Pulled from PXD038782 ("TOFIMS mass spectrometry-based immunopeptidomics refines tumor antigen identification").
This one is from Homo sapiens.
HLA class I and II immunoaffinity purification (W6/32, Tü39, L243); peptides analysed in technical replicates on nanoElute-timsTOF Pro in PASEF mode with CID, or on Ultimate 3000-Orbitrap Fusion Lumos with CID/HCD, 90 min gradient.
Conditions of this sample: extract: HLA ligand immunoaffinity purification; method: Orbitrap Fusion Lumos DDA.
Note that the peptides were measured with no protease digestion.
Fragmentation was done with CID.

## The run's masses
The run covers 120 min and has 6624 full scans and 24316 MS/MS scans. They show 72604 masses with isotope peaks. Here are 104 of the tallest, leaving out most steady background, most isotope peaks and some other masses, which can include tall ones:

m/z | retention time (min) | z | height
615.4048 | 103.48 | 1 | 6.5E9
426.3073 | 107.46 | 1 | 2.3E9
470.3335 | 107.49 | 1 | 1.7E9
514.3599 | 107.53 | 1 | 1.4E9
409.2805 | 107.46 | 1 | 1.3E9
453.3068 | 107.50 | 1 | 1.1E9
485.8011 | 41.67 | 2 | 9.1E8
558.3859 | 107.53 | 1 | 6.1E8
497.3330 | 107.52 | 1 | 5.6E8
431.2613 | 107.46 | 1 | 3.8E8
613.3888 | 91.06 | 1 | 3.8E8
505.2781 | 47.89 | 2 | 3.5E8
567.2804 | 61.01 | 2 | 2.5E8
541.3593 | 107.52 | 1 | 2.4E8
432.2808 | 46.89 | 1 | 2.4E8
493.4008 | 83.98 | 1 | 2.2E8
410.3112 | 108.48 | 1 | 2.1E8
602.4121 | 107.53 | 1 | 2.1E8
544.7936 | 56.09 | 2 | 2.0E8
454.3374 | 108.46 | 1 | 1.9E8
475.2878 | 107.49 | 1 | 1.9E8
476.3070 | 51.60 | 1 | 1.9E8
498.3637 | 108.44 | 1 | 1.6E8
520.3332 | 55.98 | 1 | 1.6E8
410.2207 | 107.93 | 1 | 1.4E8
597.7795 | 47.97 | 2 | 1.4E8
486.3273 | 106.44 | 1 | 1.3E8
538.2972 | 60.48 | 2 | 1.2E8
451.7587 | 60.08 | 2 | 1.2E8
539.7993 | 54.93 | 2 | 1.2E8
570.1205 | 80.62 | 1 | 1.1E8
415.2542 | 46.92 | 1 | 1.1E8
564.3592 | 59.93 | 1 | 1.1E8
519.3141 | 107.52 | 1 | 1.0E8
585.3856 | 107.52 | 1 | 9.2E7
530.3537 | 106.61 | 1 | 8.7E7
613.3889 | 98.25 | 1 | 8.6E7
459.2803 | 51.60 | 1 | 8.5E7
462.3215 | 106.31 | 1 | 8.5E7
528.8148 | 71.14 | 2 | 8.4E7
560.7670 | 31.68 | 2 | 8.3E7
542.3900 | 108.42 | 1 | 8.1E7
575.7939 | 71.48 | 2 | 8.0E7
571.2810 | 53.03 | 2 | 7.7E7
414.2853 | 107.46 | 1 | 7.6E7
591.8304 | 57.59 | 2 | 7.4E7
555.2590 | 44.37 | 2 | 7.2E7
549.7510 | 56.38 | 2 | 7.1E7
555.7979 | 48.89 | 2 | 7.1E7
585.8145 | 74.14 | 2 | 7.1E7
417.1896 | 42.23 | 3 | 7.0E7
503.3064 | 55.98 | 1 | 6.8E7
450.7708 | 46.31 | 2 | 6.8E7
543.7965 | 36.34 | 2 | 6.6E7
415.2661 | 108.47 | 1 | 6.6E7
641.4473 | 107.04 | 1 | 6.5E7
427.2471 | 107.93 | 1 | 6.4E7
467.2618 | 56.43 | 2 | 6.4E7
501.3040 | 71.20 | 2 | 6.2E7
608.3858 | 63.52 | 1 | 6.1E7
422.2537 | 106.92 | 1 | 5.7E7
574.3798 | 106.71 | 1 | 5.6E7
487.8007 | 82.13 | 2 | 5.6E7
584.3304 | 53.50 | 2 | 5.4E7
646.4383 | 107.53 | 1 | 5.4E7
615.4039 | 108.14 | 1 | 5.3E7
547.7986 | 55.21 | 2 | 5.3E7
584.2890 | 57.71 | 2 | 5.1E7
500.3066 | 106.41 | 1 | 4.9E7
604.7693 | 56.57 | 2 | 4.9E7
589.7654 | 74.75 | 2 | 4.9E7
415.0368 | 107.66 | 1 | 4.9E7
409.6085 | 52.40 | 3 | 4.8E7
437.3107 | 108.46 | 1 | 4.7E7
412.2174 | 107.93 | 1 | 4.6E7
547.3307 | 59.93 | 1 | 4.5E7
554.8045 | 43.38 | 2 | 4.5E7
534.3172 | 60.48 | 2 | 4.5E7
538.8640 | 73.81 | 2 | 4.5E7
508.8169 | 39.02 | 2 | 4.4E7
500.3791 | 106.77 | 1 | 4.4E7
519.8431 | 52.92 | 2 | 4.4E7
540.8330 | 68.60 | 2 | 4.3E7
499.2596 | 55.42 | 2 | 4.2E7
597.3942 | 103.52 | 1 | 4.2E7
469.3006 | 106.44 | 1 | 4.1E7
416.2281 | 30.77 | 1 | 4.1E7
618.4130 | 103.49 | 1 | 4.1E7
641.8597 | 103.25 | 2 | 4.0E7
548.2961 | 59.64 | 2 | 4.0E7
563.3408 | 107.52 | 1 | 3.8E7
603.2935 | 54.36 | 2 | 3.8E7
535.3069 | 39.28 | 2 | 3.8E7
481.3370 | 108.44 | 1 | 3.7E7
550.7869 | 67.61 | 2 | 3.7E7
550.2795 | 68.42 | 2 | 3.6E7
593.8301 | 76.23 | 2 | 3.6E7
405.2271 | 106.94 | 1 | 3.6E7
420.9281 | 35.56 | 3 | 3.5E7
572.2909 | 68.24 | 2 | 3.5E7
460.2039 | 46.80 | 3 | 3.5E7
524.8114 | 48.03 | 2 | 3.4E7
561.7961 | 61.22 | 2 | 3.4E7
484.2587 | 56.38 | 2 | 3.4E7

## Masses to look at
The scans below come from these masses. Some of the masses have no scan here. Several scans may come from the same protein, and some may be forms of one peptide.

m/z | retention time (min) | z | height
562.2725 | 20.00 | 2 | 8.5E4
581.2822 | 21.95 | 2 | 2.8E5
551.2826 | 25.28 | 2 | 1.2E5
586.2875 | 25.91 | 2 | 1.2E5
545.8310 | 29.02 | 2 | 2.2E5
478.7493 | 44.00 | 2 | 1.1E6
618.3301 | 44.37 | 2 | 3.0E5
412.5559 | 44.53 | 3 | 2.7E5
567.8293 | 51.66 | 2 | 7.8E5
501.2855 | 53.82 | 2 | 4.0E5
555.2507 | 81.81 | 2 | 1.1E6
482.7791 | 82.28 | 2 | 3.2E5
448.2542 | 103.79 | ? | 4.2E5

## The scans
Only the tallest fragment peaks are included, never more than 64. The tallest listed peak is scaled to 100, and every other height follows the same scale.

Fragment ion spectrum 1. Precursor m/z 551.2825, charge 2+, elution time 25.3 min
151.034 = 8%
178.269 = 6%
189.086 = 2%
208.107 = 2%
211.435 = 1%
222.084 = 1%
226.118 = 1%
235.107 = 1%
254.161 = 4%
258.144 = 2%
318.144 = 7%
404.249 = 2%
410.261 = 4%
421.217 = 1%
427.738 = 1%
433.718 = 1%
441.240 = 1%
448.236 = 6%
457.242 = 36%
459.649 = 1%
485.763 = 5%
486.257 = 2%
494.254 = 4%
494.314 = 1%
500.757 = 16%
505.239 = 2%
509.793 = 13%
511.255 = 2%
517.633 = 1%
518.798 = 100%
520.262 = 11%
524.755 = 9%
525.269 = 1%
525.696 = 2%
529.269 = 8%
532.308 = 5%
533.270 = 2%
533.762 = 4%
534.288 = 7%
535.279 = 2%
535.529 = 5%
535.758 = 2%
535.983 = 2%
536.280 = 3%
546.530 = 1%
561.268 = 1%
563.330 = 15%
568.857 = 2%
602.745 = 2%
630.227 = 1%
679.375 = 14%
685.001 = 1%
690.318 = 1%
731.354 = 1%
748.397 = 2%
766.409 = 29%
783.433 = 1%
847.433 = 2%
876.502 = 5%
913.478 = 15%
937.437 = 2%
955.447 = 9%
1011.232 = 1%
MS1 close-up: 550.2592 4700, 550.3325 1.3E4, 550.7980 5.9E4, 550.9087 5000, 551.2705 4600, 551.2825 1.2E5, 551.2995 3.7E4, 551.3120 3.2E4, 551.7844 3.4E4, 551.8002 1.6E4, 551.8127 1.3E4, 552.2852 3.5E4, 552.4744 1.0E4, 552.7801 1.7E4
Proposed peptide: TSFSFQKEK (secure, 99%)
Peak assignments: 404.249 y_3 | 532.308 y_4 | 679.375 y_5 | 766.409 y_6 | 913.478 y_7 | 457.242 y_7++ | 500.757 y_8++ | 189.086 b_2 | 955.447 b_8 | 258.144 y_2-H2O | 748.397 y_6-H2O | 448.236 y_7-H2O++ | 318.144 b_3-H2O | 937.437 b_8-H2O | 533.270 int FQKE

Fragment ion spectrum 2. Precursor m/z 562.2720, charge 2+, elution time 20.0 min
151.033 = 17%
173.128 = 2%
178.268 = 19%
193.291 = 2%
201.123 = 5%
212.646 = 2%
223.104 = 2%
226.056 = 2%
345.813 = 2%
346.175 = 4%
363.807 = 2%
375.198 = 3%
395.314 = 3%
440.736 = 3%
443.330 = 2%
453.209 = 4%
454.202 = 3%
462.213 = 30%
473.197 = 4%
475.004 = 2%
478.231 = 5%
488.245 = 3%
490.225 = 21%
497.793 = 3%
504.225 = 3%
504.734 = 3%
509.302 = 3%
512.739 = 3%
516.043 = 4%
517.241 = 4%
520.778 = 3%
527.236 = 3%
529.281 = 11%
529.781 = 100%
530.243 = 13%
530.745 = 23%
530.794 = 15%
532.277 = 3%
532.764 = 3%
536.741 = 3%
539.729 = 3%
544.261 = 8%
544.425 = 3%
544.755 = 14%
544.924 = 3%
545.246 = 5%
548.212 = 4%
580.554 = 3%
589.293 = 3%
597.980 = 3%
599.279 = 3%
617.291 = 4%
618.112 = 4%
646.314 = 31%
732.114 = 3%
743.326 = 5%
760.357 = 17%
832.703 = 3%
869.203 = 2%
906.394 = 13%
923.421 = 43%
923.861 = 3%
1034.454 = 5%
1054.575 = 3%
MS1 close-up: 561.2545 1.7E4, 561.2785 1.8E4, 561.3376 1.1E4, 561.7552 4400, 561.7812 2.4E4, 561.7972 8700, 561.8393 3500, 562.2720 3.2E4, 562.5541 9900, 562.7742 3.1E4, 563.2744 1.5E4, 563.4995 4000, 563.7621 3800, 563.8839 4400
Proposed peptide: VTYNGVDNNK (secure, 99%)
Peak assignments: 375.198 y_3 | 490.225 y_4 | 589.293 y_5 | 646.314 y_6 | 760.357 y_7 | 923.421 y_8 | 462.213 y_8++ | 512.739 y_9++ | 201.123 b_2 | 478.231 b_4 | 473.197 y_4-NH3 | 743.326 y_7-NH3 | 906.394 y_8-NH3 | 453.209 y_8-H2O++ | 504.225 y_9-NH3++ | 346.175 b_3-H2O | 517.241 b_5-H2O | 617.291 b_6-NH3 | 173.128 a_2

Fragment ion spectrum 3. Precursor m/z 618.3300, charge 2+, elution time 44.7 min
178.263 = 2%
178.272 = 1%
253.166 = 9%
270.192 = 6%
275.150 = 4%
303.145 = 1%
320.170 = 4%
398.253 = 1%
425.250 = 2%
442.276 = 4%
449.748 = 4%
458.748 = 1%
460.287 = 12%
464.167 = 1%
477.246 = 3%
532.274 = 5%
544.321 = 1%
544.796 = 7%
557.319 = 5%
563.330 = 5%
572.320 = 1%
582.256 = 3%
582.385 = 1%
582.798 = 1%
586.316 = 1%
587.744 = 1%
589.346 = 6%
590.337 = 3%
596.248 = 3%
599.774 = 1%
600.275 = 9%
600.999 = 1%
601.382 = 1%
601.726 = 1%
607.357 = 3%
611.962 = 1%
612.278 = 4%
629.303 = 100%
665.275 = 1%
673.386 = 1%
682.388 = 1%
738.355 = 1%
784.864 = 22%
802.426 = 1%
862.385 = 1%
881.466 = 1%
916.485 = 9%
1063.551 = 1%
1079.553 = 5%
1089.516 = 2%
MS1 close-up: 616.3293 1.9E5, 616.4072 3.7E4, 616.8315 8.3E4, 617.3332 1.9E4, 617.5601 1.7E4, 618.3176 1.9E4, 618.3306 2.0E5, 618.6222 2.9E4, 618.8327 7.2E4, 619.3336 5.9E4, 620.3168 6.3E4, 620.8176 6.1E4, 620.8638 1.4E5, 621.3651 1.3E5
Proposed peptide: RYPPDIRATF (probable, 90%)
Peak assignments: 607.357 y_5 | 916.485 y_8 | 458.748 y_8++ | 1079.553 y_9 | 320.170 b_2 | 629.303 b_5 | 449.748 b_7++ | 477.246 y_4-NH3 | 589.346 y_5-H2O | 590.337 y_5-NH3 | 303.145 b_2-NH3 | 612.278 b_5-NH3 | 881.466 b_7-NH3 | 270.192 int IR | 442.276 int IRAT

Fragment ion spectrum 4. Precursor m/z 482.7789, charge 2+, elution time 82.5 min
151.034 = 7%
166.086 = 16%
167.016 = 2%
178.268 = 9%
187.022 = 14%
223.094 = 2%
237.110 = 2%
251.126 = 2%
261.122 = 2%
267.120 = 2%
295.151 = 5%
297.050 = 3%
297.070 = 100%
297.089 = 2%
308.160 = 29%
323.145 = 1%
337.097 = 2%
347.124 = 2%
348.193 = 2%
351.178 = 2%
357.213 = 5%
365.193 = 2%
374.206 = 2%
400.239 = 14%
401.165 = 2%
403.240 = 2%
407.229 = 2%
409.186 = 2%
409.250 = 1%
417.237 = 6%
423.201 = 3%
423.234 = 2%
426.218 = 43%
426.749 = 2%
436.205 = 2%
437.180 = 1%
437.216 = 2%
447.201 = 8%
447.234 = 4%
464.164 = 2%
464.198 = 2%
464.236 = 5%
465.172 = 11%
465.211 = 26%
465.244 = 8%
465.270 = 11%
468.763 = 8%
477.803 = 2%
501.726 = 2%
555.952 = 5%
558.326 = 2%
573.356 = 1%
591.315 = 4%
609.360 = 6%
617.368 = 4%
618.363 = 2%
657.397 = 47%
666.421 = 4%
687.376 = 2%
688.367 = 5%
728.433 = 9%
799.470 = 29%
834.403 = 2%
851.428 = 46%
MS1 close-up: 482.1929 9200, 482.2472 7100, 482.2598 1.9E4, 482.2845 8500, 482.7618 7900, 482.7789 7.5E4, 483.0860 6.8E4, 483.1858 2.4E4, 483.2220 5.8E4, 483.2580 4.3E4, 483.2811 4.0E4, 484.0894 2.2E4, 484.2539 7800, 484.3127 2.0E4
Proposed peptide: IYAPLVAAF (secure, 99%)
Peak assignments: 166.086 y_1 | 308.160 y_3 | 407.229 y_4 | 617.368 y_6 | 348.193 b_3 | 558.326 b_5 | 657.397 b_6 | 728.433 b_7 | 799.470 b_8

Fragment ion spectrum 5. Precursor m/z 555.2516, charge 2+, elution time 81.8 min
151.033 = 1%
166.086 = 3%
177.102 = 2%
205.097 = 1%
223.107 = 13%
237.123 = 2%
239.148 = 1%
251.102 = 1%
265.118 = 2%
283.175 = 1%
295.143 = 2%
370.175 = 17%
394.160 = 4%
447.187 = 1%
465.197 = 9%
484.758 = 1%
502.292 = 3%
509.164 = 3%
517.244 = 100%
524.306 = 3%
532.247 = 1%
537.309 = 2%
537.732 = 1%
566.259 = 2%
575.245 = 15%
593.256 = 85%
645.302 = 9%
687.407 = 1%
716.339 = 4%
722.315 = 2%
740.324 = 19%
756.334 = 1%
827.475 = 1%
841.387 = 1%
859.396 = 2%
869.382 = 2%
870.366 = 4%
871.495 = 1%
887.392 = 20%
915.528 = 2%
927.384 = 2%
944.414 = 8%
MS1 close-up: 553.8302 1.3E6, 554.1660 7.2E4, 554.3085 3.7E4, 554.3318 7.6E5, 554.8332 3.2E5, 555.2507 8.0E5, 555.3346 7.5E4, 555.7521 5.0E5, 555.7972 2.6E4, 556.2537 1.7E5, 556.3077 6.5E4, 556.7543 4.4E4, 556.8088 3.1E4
Proposed peptide: TYEAQFFGF (secure, 99%)
Peak assignments: 166.086 y_1 | 223.107 y_2 | 370.175 y_3 | 517.244 y_4 | 645.302 y_5 | 716.339 y_6 | 265.118 b_2 | 394.160 b_3 | 465.197 b_4 | 593.256 b_5 | 740.324 b_6 | 887.392 b_7 | 944.414 b_8 | 205.097 y_2-H2O | 447.187 b_4-H2O | 575.245 b_5-H2O | 722.315 b_6-H2O | 869.382 b_7-H2O | 870.366 b_7-NH3 | 927.384 b_8-NH3 | 237.123 a_2 | 859.396 a_7 | 295.143 int FF

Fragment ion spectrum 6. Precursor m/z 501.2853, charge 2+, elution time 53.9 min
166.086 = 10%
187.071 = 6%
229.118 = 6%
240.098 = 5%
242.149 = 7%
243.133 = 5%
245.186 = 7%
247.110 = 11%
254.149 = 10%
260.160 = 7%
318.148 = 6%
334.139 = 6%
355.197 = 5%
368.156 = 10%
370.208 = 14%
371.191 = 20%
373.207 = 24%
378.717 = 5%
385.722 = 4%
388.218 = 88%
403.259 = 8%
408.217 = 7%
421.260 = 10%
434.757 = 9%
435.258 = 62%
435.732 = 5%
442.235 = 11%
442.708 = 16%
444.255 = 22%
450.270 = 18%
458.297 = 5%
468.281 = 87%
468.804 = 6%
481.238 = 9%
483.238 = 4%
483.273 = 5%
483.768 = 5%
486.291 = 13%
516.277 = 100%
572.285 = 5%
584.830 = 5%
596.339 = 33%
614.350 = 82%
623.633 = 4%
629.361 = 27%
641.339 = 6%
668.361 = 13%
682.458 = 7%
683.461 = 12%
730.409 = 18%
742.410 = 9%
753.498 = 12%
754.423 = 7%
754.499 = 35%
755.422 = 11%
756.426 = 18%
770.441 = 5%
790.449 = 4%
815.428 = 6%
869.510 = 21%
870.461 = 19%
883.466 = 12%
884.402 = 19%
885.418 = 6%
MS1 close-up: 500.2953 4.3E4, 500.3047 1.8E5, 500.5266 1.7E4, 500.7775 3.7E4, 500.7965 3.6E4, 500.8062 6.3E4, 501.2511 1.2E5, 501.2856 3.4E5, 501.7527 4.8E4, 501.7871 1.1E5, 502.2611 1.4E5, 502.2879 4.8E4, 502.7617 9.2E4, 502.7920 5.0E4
Proposed peptide: ASITLQQQL (secure, 99%)
Peak assignments: 260.160 y_2 | 388.218 y_3 | 516.277 y_4 | 629.361 y_5 | 730.409 y_6 | 373.207 b_4 | 486.291 b_5 | 614.350 b_6 | 742.410 b_7 | 870.461 b_8 | 242.149 y_2-H2O | 243.133 y_2-NH3 | 370.208 y_3-H2O | 371.191 y_3-NH3 | 254.149 b_3-H2O | 355.197 b_4-H2O | 468.281 b_5-H2O | 596.339 b_6-H2O | 458.297 a_5
Apparently also in the isolation window: VM(+15.99)APRALLL (2+, m/z 500.30): 245.186 y_2 | 247.110 b_2 | 318.148 b_3 | 682.458 y_6 | 753.498 y_7 | 755.422 b_7

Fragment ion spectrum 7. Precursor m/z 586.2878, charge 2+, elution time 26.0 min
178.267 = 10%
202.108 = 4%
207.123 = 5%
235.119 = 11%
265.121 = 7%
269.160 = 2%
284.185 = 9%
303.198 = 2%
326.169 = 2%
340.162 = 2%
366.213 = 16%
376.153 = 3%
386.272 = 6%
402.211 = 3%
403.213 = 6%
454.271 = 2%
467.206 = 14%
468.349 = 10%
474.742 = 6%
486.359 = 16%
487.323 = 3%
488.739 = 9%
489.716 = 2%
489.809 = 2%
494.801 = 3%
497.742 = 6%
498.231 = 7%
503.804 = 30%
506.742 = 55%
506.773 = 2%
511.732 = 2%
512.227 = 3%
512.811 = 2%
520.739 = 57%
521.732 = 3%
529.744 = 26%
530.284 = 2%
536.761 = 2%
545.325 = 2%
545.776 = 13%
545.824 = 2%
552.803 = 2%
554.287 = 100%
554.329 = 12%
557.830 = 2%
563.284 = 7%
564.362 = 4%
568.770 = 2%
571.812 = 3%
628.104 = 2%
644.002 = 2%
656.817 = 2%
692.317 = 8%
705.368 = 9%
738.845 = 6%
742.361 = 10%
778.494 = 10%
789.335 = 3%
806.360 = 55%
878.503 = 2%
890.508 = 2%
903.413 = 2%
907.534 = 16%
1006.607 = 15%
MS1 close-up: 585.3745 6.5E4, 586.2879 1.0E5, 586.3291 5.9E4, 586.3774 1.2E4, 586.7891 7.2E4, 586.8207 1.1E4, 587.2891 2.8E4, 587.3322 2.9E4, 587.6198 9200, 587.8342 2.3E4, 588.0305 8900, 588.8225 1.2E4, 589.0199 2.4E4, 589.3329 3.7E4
Proposed peptide: RYM(+15.99)PQNPHI (secure, 99%)
Peak assignments: 269.160 y_2 | 366.213 y_3 | 705.368 y_6 | 467.206 b_3 | 692.317 b_5 | 806.360 b_6 | 903.413 b_7 | 520.739 b_8++ | 742.361 b_6-CH4SO | 789.335 b_6-NH3 | 511.732 b_8-H2O++ | 512.227 b_8-NH3++ | 554.287 parent-CH4SO++ | 340.162 int PQN

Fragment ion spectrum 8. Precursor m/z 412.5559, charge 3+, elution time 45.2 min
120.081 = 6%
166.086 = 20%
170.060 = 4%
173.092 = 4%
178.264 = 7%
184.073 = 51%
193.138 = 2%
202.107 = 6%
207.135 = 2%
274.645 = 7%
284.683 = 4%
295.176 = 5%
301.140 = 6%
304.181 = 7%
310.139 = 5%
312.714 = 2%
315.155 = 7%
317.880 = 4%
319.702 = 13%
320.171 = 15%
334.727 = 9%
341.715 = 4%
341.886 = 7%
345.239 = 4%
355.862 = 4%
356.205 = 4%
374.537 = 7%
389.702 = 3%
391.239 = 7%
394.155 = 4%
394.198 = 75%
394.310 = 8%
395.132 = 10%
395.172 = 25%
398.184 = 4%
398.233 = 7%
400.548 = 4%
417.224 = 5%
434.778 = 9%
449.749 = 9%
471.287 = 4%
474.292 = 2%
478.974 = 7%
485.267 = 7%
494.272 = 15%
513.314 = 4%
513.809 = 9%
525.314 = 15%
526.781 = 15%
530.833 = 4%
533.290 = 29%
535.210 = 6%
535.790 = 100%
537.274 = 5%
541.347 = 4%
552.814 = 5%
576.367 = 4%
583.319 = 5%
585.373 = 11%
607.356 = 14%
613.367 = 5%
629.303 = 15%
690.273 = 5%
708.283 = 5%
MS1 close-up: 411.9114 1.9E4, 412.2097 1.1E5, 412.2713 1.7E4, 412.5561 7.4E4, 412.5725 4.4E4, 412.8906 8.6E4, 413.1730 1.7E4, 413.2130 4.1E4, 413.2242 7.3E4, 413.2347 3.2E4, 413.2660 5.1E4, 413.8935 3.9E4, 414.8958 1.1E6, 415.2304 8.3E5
The same neutral mass as scan 3, in a different charge state and at about the same time. Recurring here: scan 3's b_2, b_5, b_7++ and y_5.
Proposed peptide: RYPPDIRATF (secure, 99%)
Peak assignments: 166.086 y_1 | 494.272 y_4 | 607.356 y_5 | 304.181 y_5++ | 320.171 b_2 | 417.224 b_3 | 629.303 b_5 | 315.155 b_5++ | 449.749 b_7++ | 485.267 b_8++ | 535.790 b_9++ | 295.176 y_5-H2O++ | 526.781 b_9-H2O++ | 310.139 int PPD | 120.081 immonium F

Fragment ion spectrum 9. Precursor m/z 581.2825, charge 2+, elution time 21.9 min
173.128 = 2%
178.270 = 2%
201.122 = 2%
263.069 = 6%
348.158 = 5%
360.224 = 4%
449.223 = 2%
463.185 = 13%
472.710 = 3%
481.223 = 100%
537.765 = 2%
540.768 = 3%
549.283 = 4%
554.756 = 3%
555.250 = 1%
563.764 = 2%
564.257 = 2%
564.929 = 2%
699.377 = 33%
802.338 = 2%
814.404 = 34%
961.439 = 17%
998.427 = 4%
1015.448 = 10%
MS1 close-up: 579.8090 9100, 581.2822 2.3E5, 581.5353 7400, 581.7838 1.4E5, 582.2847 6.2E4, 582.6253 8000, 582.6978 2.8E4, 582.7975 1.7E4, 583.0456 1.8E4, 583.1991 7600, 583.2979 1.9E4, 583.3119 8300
Proposed peptide: SIM(+15.99)DPNQNVK (secure, 99%)
Peak assignments: 360.224 y_3 | 699.377 y_6 | 814.404 y_7 | 961.439 y_8 | 481.223 y_8++ | 537.765 y_9++ | 201.122 b_2 | 348.158 b_3 | 463.185 b_4 | 802.338 b_7 | 1015.448 b_9 | 449.223 y_8-CH4SO++ | 472.710 y_8-NH3++ | 998.427 b_9-NH3 | 173.128 a_2 | 549.283 parent-CH4SO++ | 263.069 int M(+15.99)D

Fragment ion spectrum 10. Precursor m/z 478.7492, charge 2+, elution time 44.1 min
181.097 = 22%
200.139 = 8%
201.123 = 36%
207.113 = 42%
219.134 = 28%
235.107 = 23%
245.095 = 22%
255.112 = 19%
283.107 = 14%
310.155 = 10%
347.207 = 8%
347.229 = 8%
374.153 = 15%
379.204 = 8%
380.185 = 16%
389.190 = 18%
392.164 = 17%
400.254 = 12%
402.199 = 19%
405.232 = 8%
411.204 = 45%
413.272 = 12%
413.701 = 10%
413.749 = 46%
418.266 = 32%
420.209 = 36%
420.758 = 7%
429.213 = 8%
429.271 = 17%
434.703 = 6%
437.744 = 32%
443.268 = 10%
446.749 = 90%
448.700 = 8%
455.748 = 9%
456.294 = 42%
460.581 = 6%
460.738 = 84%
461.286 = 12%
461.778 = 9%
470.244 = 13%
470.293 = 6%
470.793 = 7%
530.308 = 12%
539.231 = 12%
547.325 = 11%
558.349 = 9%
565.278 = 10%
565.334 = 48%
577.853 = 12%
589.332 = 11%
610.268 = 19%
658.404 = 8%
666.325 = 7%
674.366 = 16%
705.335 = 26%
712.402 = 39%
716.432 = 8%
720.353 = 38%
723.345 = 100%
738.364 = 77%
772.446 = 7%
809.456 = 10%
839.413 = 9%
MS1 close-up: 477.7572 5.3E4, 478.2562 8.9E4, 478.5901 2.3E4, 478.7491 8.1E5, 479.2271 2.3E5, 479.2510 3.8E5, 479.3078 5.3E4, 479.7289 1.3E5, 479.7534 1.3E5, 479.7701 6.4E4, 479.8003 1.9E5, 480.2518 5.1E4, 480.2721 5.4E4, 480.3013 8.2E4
Proposed peptide: M(+15.99)PFFAKTV (secure, 99%)
Peak assignments: 219.134 y_2 | 347.229 y_3 | 418.266 y_4 | 565.334 y_5 | 712.402 y_6 | 809.456 y_7 | 405.232 y_7++ | 245.095 b_2 | 392.164 b_3 | 539.231 b_4 | 610.268 b_5 | 738.364 b_6 | 839.413 b_7 | 420.209 b_7++ | 201.123 y_2-H2O | 400.254 y_4-H2O | 547.325 y_5-H2O | 181.097 b_2-CH4SO | 374.153 b_3-H2O | 674.366 b_6-CH4SO | 720.353 b_6-H2O | 411.204 b_7-H2O++ | 446.749 parent-CH4SO++ | 347.207 int FAK

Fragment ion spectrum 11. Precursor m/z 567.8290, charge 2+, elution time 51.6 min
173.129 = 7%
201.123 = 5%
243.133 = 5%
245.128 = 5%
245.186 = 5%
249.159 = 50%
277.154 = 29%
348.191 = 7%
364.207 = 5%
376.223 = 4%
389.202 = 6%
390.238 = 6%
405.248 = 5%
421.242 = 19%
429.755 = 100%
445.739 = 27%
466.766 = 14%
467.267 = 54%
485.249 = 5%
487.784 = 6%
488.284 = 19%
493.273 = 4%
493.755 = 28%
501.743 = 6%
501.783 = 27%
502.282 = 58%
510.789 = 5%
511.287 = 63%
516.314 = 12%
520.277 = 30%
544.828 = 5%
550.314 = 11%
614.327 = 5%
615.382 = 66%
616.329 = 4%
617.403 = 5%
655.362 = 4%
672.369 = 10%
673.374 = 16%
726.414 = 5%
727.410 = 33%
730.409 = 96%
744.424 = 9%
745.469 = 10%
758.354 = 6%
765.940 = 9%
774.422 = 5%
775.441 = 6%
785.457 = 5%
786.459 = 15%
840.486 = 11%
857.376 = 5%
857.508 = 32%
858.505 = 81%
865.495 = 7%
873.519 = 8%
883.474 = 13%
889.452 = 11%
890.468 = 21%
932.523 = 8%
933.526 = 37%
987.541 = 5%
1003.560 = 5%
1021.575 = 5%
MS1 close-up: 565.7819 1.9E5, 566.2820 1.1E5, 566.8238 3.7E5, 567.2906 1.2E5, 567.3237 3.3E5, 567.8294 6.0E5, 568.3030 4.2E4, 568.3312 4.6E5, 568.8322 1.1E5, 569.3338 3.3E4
Proposed peptide: LYKDVRDLL (secure, 99%)
Peak assignments: 245.186 y_2 | 516.314 y_4 | 615.382 y_5 | 730.409 y_6 | 858.505 y_7 | 429.755 y_7++ | 1021.575 y_8 | 511.287 y_8++ | 277.154 b_2 | 405.248 b_3 | 520.277 b_4 | 775.441 b_6 | 890.468 b_7 | 445.739 b_7++ | 1003.560 b_8 | 502.282 b_8++ | 840.486 y_7-H2O | 421.242 y_7-NH3++ | 493.273 b_8-H2O++ | 249.159 a_2

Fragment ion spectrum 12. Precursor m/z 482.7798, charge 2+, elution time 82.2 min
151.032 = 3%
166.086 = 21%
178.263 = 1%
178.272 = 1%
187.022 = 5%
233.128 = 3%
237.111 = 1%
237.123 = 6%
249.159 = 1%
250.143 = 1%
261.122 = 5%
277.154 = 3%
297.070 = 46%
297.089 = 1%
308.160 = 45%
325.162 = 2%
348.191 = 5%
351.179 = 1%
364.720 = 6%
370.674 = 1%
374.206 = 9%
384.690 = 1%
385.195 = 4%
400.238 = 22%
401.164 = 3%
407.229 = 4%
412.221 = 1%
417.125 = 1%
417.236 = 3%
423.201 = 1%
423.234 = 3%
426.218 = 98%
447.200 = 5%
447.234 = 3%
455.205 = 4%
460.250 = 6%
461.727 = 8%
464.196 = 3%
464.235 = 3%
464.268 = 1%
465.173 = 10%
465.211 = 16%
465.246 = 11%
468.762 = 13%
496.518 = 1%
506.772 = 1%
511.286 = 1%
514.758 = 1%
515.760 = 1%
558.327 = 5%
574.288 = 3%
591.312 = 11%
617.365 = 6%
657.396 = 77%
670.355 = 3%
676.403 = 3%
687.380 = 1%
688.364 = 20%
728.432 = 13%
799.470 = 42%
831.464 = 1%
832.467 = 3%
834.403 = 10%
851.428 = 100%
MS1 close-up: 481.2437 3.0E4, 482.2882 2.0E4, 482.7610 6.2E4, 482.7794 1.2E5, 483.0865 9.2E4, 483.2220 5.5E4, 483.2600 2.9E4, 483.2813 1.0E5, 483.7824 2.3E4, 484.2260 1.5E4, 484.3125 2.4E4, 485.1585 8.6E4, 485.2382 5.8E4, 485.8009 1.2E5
Same precursor as scan 4 and at about the same time. The peaks in common include scan 4's b_5, b_6, b_7, b_8, y_1, y_3, y_4 and y_6.
Proposed peptide: IYAPLVAAF (secure, 99%)
Peak assignments: 166.086 y_1 | 237.123 y_2 | 308.160 y_3 | 407.229 y_4 | 617.365 y_6 | 277.154 b_2 | 348.191 b_3 | 558.327 b_5 | 657.396 b_6 | 728.432 b_7 | 799.470 b_8 | 249.159 a_2

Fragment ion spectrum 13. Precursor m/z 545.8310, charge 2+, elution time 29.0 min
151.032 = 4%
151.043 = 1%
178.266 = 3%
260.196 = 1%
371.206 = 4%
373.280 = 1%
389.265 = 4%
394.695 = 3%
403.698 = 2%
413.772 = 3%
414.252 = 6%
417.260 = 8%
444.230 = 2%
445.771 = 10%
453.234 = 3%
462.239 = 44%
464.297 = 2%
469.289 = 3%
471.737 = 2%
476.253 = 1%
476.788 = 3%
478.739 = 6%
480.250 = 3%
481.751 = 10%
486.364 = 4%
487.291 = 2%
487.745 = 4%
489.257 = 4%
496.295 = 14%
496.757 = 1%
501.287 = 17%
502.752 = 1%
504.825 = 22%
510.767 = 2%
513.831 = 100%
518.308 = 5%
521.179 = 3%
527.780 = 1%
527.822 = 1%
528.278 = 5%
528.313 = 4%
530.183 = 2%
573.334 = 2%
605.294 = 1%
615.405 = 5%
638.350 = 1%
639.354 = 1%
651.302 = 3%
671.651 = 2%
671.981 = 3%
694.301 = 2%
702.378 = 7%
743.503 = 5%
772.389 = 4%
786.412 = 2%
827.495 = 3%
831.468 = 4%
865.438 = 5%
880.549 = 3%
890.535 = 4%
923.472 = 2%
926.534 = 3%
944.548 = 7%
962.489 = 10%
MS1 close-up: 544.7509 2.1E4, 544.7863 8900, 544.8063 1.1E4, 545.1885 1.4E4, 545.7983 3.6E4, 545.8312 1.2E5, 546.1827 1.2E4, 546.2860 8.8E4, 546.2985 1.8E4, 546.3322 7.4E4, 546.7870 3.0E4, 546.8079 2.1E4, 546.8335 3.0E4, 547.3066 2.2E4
Proposed peptide: VTM(+15.99)KEILLK (secure, 99%)
Peak assignments: 260.196 y_2 | 373.280 y_3 | 486.364 y_4 | 615.405 y_5 | 743.503 y_6 | 890.535 y_7 | 445.771 y_7++ | 496.295 y_8++ | 476.253 b_4 | 605.294 b_5 | 831.468 b_7 | 944.548 b_8 | 413.772 y_7-CH4SO++ | 464.297 y_8-CH4SO++ | 487.291 y_8-H2O++ | 880.549 b_8-CH4SO | 926.534 b_8-H2O | 513.831 parent-CH4SO++

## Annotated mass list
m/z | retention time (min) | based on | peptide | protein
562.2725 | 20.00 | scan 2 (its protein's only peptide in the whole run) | VTYNGVDNNK | SEPTIN7 (rests on one peptide)
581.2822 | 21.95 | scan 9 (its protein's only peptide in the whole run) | SIM(+15.99)DPNQNVK | RND3 (rests on one peptide)
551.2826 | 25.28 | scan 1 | TSFSFQKEK | MAPKAP1
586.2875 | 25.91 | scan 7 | RYM(+15.99)PQNPHI | RBBP7
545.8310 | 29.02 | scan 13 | VTM(+15.99)KEILLK | MAPKAP1
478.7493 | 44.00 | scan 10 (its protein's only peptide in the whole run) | M(+15.99)PFFAKTV | RTF1 (rests on one peptide)
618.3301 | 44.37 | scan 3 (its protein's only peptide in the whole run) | RYPPDIRATF | SBF1 (rests on one peptide)
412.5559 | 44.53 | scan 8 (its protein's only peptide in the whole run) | RYPPDIRATF | SBF1 (rests on one peptide)
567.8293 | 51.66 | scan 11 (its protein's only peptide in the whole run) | LYKDVRDLL | ANKZF1 (rests on one peptide)
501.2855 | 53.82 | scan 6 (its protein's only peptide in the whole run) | ASITLQQQL | TOP1 (rests on one peptide)
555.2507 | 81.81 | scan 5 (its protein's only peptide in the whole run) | TYEAQFFGF | MIS12 (rests on one peptide)
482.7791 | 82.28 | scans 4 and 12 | IYAPLVAAF | ATRN
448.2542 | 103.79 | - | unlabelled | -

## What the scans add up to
- Scans 1 and 13: 2 peptides of Target of rapamycin complex 2 subunit MAPKAP1 (MAPKAP1, Q9BPZ7). These scans cover residues 299-307 and 509-517 of its 522 residues.